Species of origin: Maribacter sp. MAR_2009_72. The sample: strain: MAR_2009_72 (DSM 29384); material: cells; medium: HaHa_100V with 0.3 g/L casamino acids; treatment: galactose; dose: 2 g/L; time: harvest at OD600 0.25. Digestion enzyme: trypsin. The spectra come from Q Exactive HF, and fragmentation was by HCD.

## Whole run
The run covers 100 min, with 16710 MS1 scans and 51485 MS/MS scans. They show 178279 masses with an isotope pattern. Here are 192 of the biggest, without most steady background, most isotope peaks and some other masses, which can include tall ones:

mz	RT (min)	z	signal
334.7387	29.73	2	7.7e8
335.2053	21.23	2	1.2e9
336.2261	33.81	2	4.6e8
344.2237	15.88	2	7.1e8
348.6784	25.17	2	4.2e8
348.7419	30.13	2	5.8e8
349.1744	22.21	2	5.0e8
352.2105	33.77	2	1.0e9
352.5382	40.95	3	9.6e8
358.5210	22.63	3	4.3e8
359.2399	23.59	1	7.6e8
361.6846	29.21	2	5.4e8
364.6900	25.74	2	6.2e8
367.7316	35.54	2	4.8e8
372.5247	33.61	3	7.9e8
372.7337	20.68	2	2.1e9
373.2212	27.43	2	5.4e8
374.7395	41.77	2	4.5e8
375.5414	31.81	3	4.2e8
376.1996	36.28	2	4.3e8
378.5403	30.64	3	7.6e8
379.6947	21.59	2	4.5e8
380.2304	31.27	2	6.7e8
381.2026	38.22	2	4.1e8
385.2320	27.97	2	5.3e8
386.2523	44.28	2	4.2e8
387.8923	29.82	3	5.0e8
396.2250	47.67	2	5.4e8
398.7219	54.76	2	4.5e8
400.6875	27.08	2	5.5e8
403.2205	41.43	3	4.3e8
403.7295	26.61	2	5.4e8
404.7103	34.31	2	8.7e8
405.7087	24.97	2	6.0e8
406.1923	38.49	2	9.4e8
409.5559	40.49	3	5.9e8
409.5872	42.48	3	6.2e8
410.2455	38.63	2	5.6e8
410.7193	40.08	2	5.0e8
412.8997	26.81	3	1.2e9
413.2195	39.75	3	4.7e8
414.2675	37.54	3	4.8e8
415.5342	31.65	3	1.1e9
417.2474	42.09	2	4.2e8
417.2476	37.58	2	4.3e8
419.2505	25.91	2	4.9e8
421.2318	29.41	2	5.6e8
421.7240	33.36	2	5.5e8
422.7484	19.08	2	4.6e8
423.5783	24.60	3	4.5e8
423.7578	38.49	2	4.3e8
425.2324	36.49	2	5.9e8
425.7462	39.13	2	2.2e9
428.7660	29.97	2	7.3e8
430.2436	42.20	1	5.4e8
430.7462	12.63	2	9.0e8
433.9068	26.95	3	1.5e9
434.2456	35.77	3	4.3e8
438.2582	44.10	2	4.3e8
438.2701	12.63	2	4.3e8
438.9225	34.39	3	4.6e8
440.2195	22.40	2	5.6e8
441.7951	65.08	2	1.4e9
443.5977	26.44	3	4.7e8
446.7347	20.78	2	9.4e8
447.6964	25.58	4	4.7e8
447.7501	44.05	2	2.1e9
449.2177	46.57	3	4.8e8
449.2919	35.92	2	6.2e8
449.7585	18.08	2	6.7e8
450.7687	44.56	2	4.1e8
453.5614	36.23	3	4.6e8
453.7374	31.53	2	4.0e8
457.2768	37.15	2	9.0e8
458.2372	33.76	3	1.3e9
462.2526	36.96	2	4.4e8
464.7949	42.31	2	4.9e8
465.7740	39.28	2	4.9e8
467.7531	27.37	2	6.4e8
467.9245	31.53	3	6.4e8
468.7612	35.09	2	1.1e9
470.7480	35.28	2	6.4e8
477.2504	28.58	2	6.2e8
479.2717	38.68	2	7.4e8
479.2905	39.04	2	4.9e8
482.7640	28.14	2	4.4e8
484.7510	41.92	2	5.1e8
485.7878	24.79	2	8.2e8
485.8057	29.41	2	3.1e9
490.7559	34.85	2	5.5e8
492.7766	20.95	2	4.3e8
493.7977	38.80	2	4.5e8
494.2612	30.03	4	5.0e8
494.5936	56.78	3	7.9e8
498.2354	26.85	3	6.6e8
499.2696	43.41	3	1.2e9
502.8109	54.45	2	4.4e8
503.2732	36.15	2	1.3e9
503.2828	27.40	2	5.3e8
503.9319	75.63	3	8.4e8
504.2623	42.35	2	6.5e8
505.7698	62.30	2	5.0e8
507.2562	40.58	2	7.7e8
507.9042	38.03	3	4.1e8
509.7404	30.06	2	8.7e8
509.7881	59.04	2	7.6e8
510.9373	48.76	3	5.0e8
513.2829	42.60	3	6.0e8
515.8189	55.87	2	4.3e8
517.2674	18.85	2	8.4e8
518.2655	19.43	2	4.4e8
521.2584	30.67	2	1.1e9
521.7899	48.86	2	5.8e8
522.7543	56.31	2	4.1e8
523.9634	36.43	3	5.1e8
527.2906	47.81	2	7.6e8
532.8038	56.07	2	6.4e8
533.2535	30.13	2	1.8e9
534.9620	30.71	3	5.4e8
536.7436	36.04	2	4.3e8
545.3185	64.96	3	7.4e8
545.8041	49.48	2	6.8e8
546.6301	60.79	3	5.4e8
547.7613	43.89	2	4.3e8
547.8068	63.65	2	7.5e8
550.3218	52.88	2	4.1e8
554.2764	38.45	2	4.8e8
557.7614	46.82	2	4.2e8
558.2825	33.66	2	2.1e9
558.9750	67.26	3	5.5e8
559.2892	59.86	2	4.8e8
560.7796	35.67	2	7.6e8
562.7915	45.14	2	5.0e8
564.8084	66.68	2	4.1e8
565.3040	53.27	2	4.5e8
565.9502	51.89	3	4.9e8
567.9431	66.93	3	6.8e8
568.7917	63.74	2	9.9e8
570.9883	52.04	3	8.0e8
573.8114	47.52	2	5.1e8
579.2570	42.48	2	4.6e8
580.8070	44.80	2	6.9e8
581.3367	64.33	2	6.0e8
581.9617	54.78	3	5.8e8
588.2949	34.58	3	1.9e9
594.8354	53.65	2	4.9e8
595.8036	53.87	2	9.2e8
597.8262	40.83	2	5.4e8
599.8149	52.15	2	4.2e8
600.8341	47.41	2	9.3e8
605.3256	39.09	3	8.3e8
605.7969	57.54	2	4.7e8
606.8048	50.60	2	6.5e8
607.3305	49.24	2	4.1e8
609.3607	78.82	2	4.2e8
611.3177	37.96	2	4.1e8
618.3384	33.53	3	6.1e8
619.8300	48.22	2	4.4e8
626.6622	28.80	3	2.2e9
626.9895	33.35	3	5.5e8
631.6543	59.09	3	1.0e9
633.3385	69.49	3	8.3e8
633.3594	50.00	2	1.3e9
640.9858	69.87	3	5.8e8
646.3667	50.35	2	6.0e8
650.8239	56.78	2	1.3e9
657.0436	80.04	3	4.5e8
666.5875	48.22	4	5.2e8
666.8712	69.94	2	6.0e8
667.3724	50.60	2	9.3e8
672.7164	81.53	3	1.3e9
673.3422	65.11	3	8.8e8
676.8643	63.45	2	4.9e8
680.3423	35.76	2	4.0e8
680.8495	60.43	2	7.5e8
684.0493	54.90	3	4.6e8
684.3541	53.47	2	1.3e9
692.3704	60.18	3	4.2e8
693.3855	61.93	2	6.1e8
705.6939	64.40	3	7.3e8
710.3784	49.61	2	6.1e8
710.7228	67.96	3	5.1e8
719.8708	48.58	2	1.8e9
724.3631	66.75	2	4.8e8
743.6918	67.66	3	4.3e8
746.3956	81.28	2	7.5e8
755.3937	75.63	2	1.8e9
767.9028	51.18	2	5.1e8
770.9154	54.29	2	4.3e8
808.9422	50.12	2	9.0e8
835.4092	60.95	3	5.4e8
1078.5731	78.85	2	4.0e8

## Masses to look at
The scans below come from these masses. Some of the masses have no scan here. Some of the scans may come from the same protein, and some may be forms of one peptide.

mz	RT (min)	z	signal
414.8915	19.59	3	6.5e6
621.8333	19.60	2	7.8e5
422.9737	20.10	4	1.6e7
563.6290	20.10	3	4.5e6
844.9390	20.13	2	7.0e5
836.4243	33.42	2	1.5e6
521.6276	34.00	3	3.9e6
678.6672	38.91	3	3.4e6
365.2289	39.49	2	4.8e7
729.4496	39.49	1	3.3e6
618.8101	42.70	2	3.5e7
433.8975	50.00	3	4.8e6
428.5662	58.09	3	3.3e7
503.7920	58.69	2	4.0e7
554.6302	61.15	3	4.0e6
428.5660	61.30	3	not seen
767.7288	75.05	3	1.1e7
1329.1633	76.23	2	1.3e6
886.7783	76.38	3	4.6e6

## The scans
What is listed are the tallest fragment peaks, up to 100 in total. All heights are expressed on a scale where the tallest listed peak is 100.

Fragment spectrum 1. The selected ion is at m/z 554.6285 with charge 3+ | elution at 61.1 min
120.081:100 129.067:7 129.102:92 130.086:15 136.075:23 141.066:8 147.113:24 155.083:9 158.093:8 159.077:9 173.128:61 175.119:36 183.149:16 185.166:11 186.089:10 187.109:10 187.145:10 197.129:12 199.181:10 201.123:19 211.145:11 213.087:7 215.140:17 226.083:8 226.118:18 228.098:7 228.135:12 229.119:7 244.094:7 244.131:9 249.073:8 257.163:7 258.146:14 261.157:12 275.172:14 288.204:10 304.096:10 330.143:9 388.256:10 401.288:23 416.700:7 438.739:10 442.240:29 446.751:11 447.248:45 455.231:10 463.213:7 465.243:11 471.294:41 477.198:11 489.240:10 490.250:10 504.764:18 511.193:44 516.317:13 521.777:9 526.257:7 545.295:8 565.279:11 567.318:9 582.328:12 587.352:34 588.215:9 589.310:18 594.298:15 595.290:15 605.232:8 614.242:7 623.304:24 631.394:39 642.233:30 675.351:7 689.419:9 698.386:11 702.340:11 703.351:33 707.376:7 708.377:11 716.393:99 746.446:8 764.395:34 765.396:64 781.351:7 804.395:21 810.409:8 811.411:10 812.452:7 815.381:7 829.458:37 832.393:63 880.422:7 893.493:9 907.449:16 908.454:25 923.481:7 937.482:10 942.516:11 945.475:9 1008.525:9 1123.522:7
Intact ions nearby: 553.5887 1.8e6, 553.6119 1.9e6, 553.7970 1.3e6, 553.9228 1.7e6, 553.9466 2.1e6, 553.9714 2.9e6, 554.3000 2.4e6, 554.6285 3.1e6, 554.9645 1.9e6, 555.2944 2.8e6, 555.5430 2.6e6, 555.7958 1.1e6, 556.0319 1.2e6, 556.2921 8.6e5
Likeliest peptide: RGVEFNEIEADILR picked at isotope +1 (confidence 0.99)
Matched peaks: 120.081 is imm F, 158.093 is y1-NH3, 175.119 is y1, 288.204 is y2, 401.288 is y3, 416.700 is b7++, 442.240 is b4, 516.317 is y4, 587.352 is y5, 589.310 is b5, 698.386 is y6-H2O, 703.351 is b6, 716.393 is y6, 804.395 is a7, 812.452 is y7-NH3, 832.393 is b7, 945.475 is b8

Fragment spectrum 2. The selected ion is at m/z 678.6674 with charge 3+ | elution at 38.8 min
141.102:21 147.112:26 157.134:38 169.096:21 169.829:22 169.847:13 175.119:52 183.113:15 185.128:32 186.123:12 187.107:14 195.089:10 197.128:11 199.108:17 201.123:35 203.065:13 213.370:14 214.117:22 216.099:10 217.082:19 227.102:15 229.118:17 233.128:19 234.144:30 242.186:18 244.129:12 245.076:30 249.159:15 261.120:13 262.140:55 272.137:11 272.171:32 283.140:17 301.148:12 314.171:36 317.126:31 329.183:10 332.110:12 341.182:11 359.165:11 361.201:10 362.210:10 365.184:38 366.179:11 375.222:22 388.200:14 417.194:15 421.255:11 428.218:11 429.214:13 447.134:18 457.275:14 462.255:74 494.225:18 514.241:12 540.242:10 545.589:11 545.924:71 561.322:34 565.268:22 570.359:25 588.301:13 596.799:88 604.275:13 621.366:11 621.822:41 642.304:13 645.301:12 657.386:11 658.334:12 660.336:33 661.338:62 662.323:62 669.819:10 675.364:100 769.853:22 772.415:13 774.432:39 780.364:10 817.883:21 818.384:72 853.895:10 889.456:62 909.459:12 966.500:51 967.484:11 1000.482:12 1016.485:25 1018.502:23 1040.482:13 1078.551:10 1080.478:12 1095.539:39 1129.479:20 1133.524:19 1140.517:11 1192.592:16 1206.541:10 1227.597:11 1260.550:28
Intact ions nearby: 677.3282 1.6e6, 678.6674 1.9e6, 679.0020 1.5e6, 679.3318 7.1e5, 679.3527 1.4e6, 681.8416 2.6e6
Likeliest peptide: LKQSISDEDEDVNVSIDK (confidence 0.99)
Matched peaks: 147.112 is y1, 242.186 is b2, 244.129 is y2-H2O, 262.140 is y2, 283.140 is int. NVS-H2O, 301.148 is int. NVS, 329.183 is y6-H2O++, 332.110 is int. SDE, 375.222 is y3, 447.134 is int. SDED, 457.275 is b4, 462.255 is y4, 561.322 is y5, 570.359 is b5, 657.386 is b6, 658.334 is y6-NH3, 675.364 is y6, 772.415 is b7, 774.432 is y7, 889.456 is y8, 1000.482 is y9-H2O, 1016.485 is b9, 1018.502 is y9, 1133.524 is y10, 1260.550 is b11

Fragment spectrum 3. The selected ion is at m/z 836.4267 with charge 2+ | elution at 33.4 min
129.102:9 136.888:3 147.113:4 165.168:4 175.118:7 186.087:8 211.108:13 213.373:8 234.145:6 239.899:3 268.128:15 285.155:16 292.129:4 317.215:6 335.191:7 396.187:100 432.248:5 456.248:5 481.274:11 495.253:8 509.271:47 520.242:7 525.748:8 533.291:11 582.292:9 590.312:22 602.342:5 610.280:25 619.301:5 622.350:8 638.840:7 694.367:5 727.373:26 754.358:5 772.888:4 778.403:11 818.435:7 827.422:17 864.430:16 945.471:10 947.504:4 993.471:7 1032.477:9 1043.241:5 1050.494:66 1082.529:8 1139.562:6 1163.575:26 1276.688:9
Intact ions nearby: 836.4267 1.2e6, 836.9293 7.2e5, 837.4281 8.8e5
Likeliest peptide: IN(-nh3)GQLIGEHHGPTTSK (confidence 0.65) or INGQ(-nh3)LIGEHHGPTTSK (confidence 0.05) or other (confidence 0.30)
The peaks do not settle the modification site.
Matched peaks (first sequence): 129.102 is y1-H2O, 147.113 is y1, 186.087 is int. GQ, 211.108 is b2, 234.145 is y2, 268.128 is b3, 335.191 is y3, 396.187 is b4, 481.274 is a5, 509.271 is b5, 525.748 is y10++, 533.291 is y5, 582.292 is y11++, 590.312 is y6, 622.350 is b6, 638.840 is y12++, 727.373 is y7, 754.358 is b15-H2O++, 827.422 is parent-H2O++, 864.430 is y8, 945.471 is b9, 993.471 is y9, 1032.477 is y10-H2O, 1050.494 is y10, 1082.529 is b10, 1139.562 is b11, 1163.575 is y11

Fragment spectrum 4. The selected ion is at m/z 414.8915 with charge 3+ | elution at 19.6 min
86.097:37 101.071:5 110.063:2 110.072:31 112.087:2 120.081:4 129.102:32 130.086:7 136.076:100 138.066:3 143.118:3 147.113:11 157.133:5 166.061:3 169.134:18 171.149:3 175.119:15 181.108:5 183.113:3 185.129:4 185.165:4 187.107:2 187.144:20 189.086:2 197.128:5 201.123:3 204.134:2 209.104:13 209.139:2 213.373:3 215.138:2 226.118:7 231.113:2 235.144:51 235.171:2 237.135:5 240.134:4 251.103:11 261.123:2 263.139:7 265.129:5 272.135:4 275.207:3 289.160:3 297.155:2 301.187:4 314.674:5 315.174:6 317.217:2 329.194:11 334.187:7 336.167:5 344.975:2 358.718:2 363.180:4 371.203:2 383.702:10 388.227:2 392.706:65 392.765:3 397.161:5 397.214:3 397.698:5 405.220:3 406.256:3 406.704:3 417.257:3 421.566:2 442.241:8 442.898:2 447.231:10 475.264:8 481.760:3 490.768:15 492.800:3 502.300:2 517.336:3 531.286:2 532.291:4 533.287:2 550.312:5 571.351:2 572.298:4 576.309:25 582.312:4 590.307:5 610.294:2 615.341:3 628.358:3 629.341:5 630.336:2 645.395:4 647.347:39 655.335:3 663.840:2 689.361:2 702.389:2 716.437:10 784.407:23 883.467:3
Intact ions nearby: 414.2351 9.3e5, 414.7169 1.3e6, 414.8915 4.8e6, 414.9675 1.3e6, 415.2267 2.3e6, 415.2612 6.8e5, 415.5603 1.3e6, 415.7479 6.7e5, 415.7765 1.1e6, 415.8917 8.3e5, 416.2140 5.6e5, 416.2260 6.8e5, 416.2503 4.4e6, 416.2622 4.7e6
Likeliest peptide: VYPVHATSVNR (confidence 0.99)
Matched peaks: 110.072 is imm H, 112.087 is imm R-NH3, 136.076 is imm Y, 169.134 is int. PV-CO, 175.119 is y1, 181.108 is int. HA-CO, 187.107 is int. SV, 189.086 is int. TS, 197.128 is int. PV, 209.104 is int. HA, 209.139 is int. VH-CO, 235.144 is a2, 237.135 is int. VH, 261.123 is int. YP, 263.139 is b2, 272.135 is y2-NH3, 289.160 is y2, 315.174 is y6-H2O++, 334.187 is int. PVH, 371.203 is y3-NH3, 383.702 is y7-H2O++, 388.227 is y3, 392.706 is y7++, 442.241 is y8++, 475.264 is y4, 481.760 is y9-H2O++, 490.768 is y9++, 572.298 is y10++, 576.309 is y5, 629.341 is y6-H2O, 647.347 is y6, 784.407 is y7, 883.467 is y8

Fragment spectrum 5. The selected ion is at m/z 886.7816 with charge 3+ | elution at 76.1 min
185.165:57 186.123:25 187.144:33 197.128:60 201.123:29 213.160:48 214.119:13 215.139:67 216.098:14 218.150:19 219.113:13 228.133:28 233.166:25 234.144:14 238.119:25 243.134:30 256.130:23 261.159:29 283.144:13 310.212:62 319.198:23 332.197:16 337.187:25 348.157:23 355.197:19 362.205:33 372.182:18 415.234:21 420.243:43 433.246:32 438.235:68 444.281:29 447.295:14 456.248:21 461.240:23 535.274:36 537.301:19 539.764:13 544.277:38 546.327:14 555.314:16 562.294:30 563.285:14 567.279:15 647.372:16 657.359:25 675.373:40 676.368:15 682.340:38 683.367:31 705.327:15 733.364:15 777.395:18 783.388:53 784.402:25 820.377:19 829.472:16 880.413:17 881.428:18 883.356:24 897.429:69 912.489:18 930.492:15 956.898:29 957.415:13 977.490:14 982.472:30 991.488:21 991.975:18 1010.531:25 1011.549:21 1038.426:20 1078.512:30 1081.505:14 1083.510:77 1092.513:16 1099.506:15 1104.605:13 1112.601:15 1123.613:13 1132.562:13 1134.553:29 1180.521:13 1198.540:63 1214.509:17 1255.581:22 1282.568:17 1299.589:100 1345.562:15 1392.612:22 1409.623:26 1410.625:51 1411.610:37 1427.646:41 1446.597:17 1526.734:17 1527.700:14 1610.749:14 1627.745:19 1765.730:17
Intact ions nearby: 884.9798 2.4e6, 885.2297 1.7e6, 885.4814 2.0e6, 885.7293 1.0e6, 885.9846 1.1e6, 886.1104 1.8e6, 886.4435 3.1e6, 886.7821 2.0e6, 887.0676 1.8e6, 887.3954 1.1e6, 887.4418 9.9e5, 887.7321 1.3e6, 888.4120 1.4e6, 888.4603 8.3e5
Likeliest peptide: ITLFAEPGTVTVQTDWNTFDTTAK picked at isotope +2 (confidence 0.99)
Matched peaks: 187.144 is a2, 197.128 is b2-H2O, 201.123 is y2-NH3, 215.139 is b2, 216.098 is int. NT, 218.150 is y2, 219.113 is int. FA, 228.133 is int. VQ, 233.166 is int. LF-CO, 238.119 is int. PGT-H2O, 256.130 is int. PGT, 261.159 is int. LF, 310.212 is b3-H2O, 319.198 is y3, 332.197 is int. LFA, 348.157 is int. FAE, 355.197 is int. PGTV, 362.205 is int. TLF, 420.243 is y4, 433.246 is int. TLFA, 456.248 is int. PGTVT, 461.240 is int. LFAE, 535.274 is y5, 546.327 is b5, 555.314 is int. PGTVTV, 647.372 is a6, 657.359 is b6-H2O, 675.373 is b6, 682.340 is y6, 705.327 is y12-H2O++, 783.388 is y7, 880.413 is y8-NH3, 897.429 is y8, 912.489 is b9-H2O, 930.492 is b9, 982.472 is y18-H2O++, 991.488 is y18++, 1011.549 is b10-H2O, 1083.510 is y9, 1112.601 is b11-H2O, 1180.521 is y10-H2O, 1198.540 is y10, 1282.568 is y11-NH3, 1299.589 is y11, 1409.623 is y12-H2O, 1410.625 is y12-NH3, 1427.646 is y12, 1610.749 is y14-NH3, 1627.745 is y14

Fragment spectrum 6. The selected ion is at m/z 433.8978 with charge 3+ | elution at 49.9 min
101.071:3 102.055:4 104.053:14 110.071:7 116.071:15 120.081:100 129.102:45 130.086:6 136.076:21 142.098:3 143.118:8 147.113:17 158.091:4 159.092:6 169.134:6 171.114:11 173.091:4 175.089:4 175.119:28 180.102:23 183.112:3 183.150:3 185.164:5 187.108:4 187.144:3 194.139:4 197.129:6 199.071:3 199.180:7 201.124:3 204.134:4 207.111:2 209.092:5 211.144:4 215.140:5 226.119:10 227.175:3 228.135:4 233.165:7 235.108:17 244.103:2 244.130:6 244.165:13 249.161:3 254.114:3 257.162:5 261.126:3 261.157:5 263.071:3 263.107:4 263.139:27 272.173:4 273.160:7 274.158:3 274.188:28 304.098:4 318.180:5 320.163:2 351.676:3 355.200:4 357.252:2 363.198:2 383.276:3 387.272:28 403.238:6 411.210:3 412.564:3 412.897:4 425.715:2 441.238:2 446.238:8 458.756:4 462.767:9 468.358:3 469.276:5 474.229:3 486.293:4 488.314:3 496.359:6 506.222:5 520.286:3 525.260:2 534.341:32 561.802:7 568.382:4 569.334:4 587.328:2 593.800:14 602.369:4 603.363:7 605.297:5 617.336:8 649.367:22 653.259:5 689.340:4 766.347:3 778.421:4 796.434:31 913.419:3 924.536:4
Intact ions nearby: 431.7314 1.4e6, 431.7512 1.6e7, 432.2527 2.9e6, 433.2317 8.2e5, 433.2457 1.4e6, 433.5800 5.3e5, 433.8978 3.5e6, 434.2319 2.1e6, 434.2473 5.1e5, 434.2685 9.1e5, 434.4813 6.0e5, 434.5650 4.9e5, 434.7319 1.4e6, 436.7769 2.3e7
Likeliest peptide: LM(ox)DKFDFIVR (confidence 0.99)
Matched peaks: 104.053 is imm M, 120.081 is imm F, 158.091 is y1-NH3, 175.119 is y1, 194.139 is y3++, 197.129 is b2-CH4SO, 244.130 is int. DK, 257.162 is y2-NH3, 261.126 is b2, 263.071 is int. M(ox)D, 274.188 is y2, 387.272 is y3, 412.564 is parent-CH4SO+++, 412.897 is parent-CH4SO+++ isotope, 462.767 is y7++, 506.222 is int. DKFD, 520.286 is y8++, 534.341 is y4, 561.802 is y9-CH4SO++, 593.800 is y9++, 649.367 is y5, 766.347 is b6, 778.421 is y6-H2O, 796.434 is y6, 913.419 is b7, 924.536 is y7

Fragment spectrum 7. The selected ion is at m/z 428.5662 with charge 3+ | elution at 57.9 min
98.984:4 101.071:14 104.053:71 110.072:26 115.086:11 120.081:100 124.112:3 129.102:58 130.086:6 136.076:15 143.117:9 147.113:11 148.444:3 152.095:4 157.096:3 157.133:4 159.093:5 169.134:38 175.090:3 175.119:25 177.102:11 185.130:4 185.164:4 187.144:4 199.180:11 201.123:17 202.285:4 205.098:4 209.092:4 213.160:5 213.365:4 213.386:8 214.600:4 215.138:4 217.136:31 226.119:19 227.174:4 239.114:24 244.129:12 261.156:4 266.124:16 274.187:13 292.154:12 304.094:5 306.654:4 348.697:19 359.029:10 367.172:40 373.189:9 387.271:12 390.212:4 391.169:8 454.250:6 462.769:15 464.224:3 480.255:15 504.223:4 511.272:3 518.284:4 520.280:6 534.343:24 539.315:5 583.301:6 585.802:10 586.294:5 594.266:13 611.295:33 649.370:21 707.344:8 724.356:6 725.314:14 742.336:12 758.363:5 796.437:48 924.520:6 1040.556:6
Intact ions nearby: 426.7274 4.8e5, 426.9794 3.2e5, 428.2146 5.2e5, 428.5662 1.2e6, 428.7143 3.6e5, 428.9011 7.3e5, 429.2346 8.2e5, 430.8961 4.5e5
Against scan 6, this peptide measures about 15.99 Da lighter. Recurring here: that scan's y2, y3, y4, y5, y6, y7, y7++ and y8++. Moved by the same mass, divided by the ion's charge: that scan's y9++ to 585.802.
Likeliest peptide: LMDKFDFIVR (confidence 0.99)
Matched peaks: 104.053 is imm M, 120.081 is imm F, 175.119 is y1, 185.164 is int. IV-CO, 213.160 is int. IV, 217.136 is a2, 244.129 is int. DK, 274.187 is y2, 387.271 is y3, 390.212 is y6-NH3++, 454.250 is y7-NH3++, 462.769 is y7++, 511.272 is y8-H2O++, 520.280 is y8++, 534.343 is y4, 585.802 is y9++, 649.370 is y5, 796.437 is y6, 924.520 is y7

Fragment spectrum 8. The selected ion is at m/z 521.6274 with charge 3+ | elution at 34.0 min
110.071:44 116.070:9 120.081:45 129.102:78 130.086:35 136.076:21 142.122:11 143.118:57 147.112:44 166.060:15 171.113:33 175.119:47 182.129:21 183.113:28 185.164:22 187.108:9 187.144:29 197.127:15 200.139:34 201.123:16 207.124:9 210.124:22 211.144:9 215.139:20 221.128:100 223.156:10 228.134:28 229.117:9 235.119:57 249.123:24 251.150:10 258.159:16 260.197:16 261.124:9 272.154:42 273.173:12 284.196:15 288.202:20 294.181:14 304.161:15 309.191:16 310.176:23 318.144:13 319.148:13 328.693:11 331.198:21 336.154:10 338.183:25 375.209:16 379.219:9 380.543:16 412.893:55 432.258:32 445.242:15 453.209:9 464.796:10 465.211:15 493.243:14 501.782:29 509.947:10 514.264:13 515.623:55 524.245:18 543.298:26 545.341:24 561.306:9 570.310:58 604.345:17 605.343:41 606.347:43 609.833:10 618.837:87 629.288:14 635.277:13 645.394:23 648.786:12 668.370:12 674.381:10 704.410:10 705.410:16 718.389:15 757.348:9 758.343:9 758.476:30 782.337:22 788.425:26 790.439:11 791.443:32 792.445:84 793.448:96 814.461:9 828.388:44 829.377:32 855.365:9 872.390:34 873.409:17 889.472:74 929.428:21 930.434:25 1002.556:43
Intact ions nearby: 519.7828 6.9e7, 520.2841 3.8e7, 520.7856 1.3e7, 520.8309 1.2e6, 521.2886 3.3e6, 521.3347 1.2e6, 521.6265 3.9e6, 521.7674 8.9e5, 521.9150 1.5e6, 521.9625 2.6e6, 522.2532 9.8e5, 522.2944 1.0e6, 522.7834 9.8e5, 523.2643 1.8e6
Likeliest peptide: none found

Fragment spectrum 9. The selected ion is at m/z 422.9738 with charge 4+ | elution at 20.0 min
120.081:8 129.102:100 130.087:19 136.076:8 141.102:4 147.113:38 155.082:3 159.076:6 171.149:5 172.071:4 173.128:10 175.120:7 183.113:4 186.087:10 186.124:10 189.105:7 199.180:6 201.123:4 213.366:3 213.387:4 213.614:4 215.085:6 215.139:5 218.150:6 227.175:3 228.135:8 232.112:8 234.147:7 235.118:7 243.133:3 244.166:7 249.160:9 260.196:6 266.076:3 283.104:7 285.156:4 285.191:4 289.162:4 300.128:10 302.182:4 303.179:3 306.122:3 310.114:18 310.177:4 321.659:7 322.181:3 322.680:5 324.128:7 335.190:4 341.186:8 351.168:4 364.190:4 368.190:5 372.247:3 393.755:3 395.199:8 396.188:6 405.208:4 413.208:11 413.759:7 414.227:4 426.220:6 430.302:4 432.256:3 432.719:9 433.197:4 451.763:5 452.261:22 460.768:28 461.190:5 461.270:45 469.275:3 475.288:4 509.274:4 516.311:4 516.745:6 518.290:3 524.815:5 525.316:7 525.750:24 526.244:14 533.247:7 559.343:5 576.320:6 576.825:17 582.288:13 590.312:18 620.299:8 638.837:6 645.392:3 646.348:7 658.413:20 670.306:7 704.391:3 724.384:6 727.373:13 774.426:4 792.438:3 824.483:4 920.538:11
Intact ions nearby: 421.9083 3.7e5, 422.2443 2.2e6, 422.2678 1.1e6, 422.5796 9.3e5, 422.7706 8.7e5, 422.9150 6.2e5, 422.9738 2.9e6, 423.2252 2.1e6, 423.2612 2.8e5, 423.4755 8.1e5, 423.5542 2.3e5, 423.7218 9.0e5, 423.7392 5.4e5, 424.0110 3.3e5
Likeliest peptide: INGQLIGEHHGPTTSK (confidence 0.99)
Matched peaks: 129.102 is y1-H2O, 130.087 is y1-NH3, 147.113 is y1, 228.135 is b2, 234.147 is y2, 243.133 is y7+++, 285.156 is b3, 300.128 is int. NGQ, 306.122 is int. GEH-H2O, 324.128 is int. GEH, 335.190 is y3, 364.190 is y7++, 395.199 is b4-H2O, 396.188 is b4-NH3, 413.208 is b4, 426.220 is y12+++, 432.719 is y8++, 461.190 is int. GEHH, 509.274 is b5-NH3, 516.745 is y10-H2O++, 525.750 is y10++, 582.288 is y11++, 590.312 is y6, 638.837 is y12++, 727.373 is y7

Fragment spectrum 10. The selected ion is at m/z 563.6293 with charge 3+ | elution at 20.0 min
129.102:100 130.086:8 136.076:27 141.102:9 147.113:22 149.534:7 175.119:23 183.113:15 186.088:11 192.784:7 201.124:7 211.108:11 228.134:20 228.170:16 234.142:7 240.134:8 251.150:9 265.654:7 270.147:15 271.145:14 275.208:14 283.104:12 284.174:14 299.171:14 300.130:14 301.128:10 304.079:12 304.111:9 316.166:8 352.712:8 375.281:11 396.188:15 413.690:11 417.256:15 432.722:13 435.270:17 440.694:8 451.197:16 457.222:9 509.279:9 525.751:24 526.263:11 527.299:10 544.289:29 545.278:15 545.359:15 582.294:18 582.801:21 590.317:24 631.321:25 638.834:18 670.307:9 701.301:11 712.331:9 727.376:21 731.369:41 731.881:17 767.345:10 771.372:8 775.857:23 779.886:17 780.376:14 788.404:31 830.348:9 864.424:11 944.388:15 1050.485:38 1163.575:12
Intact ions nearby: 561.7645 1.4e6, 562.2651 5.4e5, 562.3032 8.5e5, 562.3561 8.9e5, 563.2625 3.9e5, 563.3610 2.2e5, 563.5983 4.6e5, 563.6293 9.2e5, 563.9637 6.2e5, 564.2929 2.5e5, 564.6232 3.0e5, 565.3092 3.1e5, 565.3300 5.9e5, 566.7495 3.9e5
The same neutral mass as scan 9, in a different charge state and at about the same time. Shared peaks include that scan's y1, y2, y6, y7, y8++, y10++, y11++ and y12++.
Likeliest peptide: INGQLIGEHHGPTTSK (confidence 0.99)
Matched peaks: 129.102 is y1-H2O, 130.086 is y1-NH3, 147.113 is y1, 211.108 is b2-NH3, 228.134 is b2, 234.142 is y2, 299.171 is int. GQL, 300.130 is int. NGQ, 396.188 is b4-NH3, 432.722 is y8++, 509.279 is b5-NH3, 525.751 is y10++, 582.294 is y11++, 582.801 is y11++ isotope, 590.317 is y6, 638.834 is y12++, 727.376 is y7, 731.369 is y14++, 779.886 is y15-NH3++, 788.404 is y15++, 864.424 is y8, 1050.485 is y10, 1163.575 is y11

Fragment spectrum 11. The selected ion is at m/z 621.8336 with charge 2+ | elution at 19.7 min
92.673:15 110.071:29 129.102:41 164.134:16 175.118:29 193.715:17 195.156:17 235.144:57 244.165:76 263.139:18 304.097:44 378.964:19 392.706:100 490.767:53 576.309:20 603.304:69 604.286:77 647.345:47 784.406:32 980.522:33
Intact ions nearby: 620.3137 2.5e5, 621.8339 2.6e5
Same neutral mass as scan 4, in a different charge state and at about the same time. The peaks in common include scan 4's b2, y1, y5, y6, y7, y7++ and y9++.
Likeliest peptide: VYPVHATSVNR (confidence 0.99)
Matched peaks: 110.071 is imm H, 175.118 is y1, 235.144 is a2, 263.139 is b2, 392.706 is y7++, 490.767 is y9++, 576.309 is y5, 647.345 is y6, 784.406 is y7, 980.522 is y9

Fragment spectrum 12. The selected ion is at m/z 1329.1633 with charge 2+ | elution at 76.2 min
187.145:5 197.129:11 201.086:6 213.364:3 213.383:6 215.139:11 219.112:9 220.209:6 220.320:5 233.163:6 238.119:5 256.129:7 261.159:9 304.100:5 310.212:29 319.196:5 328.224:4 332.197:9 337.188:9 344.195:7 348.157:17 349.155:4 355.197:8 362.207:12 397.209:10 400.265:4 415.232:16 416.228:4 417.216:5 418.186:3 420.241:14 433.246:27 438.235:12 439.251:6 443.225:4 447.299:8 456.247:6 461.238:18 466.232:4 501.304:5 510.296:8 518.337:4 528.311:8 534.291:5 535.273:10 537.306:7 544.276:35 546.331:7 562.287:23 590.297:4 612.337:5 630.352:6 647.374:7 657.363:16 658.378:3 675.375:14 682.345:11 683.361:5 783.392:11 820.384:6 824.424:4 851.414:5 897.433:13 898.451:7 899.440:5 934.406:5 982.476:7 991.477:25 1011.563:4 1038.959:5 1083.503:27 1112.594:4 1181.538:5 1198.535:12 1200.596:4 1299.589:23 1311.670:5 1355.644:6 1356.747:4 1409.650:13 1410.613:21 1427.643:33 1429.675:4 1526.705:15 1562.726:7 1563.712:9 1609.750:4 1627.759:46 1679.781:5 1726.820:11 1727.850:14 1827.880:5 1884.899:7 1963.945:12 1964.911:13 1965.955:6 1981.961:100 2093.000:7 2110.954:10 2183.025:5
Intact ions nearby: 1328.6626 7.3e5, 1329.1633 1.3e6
Likeliest peptide: ITLFAEPGTVTVQTDWNTFDTTAK picked at isotope +1 (confidence 0.99)
Matched peaks: 187.145 is a2, 197.129 is b2-H2O, 201.086 is int. AE, 215.139 is b2, 219.112 is int. FA, 233.163 is int. LF-CO, 238.119 is int. PGT-H2O, 256.129 is int. PGT, 261.159 is int. LF, 310.212 is b3-H2O, 319.196 is y3, 328.224 is b3, 332.197 is int. LFA, 344.195 is int. TLF-H2O, 348.157 is int. FAE, 355.197 is int. PGTV, 362.207 is int. TLF, 420.241 is y4, 433.246 is int. TLFA, 456.247 is int. PGTVT, 461.238 is int. LFAE, 518.337 is a5, 528.311 is b5-H2O, 535.273 is y5, 546.331 is b5, 647.374 is a6, 657.363 is b6-H2O, 675.375 is b6, 682.345 is y6, 783.392 is y7, 897.433 is y8, 982.476 is y18-H2O++, 991.477 is y18++, 1011.563 is b10-H2O, 1083.503 is y9, 1112.594 is b11-H2O, 1198.535 is y10, 1299.589 is y11, 1409.650 is y12-H2O, 1410.613 is y12-NH3, 1427.643 is y12, 1526.705 is y13, 1609.750 is y14-H2O, 1627.759 is y14, 1726.820 is y15, 1827.880 is y16, 1884.899 is y17, 1963.945 is y18-H2O, 1964.911 is y18-NH3, 1981.961 is y18, 2093.000 is y19-H2O

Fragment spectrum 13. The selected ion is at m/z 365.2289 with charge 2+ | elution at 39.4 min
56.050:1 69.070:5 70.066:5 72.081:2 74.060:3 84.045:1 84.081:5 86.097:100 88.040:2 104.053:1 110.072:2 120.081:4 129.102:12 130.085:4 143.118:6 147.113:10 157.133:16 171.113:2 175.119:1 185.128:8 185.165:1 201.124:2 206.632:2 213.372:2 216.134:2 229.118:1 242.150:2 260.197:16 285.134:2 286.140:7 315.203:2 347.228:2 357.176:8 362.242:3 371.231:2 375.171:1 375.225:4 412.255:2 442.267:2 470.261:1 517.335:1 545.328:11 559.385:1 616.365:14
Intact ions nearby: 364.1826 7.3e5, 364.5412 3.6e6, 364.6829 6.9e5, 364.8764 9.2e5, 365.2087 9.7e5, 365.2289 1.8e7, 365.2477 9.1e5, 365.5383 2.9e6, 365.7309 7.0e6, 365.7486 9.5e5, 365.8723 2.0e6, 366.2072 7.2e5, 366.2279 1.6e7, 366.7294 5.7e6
Likeliest peptide: IAGLDIK (confidence 0.99)
Matched peaks: 84.081 is imm K-NH3, 86.097 is imm L/I, 88.040 is imm D, 129.102 is y1-H2O, 130.085 is y1-NH3, 143.118 is int. GL-CO, 147.113 is y1, 157.133 is a2, 171.113 is int. GL, 185.128 is b2, 201.124 is int. LD-CO, 229.118 is int. LD, 242.150 is b3, 260.197 is y2, 286.140 is int. GLD, 357.176 is int. AGLD, 375.225 is y3, 442.267 is a5, 470.261 is b5, 545.328 is y5, 616.365 is y6

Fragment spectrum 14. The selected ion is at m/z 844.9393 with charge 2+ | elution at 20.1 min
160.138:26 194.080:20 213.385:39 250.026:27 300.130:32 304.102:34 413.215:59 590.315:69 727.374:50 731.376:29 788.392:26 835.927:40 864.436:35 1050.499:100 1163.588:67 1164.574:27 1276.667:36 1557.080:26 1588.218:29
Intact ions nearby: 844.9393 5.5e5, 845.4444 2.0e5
Same neutral mass as scan 10, in a different charge state and at about the same time. The peaks in common include scan 10's y6, y7, y8, y10, y11, y14++ and y15++.
Likeliest peptide: INGQLIGEHHGPTTSK (confidence 0.99)
Matched peaks: 300.130 is int. NGQ, 413.215 is b4, 590.315 is y6, 727.374 is y7, 731.376 is y14++, 788.392 is y15++, 835.927 is parent-H2O++, 864.436 is y8, 1050.499 is y10, 1163.588 is y11, 1276.667 is y12

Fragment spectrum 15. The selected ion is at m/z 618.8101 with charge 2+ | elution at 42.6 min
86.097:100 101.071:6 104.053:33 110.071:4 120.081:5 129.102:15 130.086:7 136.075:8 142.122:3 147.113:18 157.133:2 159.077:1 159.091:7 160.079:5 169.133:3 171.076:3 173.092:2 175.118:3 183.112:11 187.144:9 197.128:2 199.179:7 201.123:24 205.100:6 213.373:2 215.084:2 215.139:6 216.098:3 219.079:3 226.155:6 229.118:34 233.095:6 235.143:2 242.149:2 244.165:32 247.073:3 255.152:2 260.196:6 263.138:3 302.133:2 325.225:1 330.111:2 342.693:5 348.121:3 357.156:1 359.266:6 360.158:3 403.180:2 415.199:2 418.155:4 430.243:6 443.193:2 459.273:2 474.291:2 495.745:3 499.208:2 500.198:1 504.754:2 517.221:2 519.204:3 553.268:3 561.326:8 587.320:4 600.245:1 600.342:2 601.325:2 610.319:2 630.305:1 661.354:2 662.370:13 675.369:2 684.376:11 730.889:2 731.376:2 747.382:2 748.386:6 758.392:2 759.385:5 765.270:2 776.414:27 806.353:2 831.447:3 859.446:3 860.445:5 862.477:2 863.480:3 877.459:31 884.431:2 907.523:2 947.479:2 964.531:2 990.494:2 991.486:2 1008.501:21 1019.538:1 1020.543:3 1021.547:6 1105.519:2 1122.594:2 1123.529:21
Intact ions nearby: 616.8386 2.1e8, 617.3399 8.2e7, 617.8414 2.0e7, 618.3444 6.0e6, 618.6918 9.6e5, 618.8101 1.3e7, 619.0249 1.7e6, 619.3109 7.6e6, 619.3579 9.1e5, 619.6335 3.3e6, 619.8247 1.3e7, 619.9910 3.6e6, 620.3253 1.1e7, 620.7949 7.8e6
Likeliest peptide: IDMTNTSDVIK (confidence 0.99)
Matched peaks: 86.097 is imm L/I, 104.053 is imm M, 129.102 is y1-H2O, 130.086 is y1-NH3, 147.113 is y1, 201.123 is a2, 205.100 is int. MT-CO, 215.084 is int. MT-H2O, 216.098 is int. TN, 219.079 is int. DM-CO, 229.118 is b2, 233.095 is int. MT, 247.073 is int. DM, 260.196 is y2, 302.133 is int. SDV, 330.111 is int. DMT-H2O, 348.121 is int. DMT, 359.266 is y3, 360.158 is b3, 403.180 is int. TSDV, 418.155 is int. NTSD, 443.193 is b4-H2O, 474.291 is y4, 495.745 is y9-H2O++, 504.754 is y9++, 561.326 is y5, 662.370 is y6, 759.385 is y7-NH3, 776.414 is y7, 859.446 is y8-H2O, 877.459 is y8, 990.494 is y9-H2O, 1008.501 is y9, 1105.519 is y10-H2O, 1123.529 is y10

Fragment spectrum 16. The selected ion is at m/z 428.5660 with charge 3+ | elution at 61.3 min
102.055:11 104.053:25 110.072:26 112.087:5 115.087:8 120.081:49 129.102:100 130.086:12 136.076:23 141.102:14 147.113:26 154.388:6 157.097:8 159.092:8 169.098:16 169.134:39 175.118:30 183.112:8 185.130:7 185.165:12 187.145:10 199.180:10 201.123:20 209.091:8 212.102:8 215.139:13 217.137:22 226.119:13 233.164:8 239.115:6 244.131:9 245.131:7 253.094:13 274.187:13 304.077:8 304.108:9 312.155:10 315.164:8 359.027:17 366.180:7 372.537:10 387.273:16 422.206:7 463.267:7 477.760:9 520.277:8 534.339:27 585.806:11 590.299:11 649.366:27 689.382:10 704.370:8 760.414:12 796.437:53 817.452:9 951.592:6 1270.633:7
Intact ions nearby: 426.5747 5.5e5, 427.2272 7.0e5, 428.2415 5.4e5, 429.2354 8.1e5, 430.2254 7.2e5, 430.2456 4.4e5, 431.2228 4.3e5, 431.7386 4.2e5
The same precursor as scan 7, but 3 min later. The peaks in common include that scan's y1, y2, y3, y4, y5, y6, y8++ and y9++.
Likeliest peptide: LMDKFDFIVR (confidence 0.99)
Matched peaks: 104.053 is imm M, 112.087 is imm R-NH3, 120.081 is imm F, 175.118 is y1, 217.137 is a2, 245.131 is b2, 274.187 is y2, 387.273 is y3, 520.277 is y8++, 534.339 is y4, 585.806 is y9++, 649.366 is y5, 796.437 is y6

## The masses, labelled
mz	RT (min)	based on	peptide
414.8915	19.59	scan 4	VYPVHATSVNR
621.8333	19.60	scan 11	VYPVHATSVNR
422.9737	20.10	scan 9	INGQLIGEHHGPTTSK
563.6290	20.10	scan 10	INGQLIGEHHGPTTSK
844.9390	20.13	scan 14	INGQLIGEHHGPTTSK
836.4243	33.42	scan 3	IN(-nh3)GQLIGEHHGPTTSK (uncertain)
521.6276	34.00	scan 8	unassigned
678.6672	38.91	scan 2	LKQSISDEDEDVNVSIDK
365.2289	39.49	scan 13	IAGLDIK
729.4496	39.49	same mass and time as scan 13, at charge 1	IAGLDIK
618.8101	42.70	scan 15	IDMTNTSDVIK
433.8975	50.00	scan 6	LM(ox)DKFDFIVR
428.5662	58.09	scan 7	LMDKFDFIVR
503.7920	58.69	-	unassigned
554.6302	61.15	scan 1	RGVEFNEIEADILR picked at isotope +1
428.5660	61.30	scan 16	LMDKFDFIVR
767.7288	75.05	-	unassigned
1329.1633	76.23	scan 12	ITLFAEPGTVTVQTDWNTFDTTAK picked at isotope +1
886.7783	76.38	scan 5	ITLFAEPGTVTVQTDWNTFDTTAK picked at isotope +2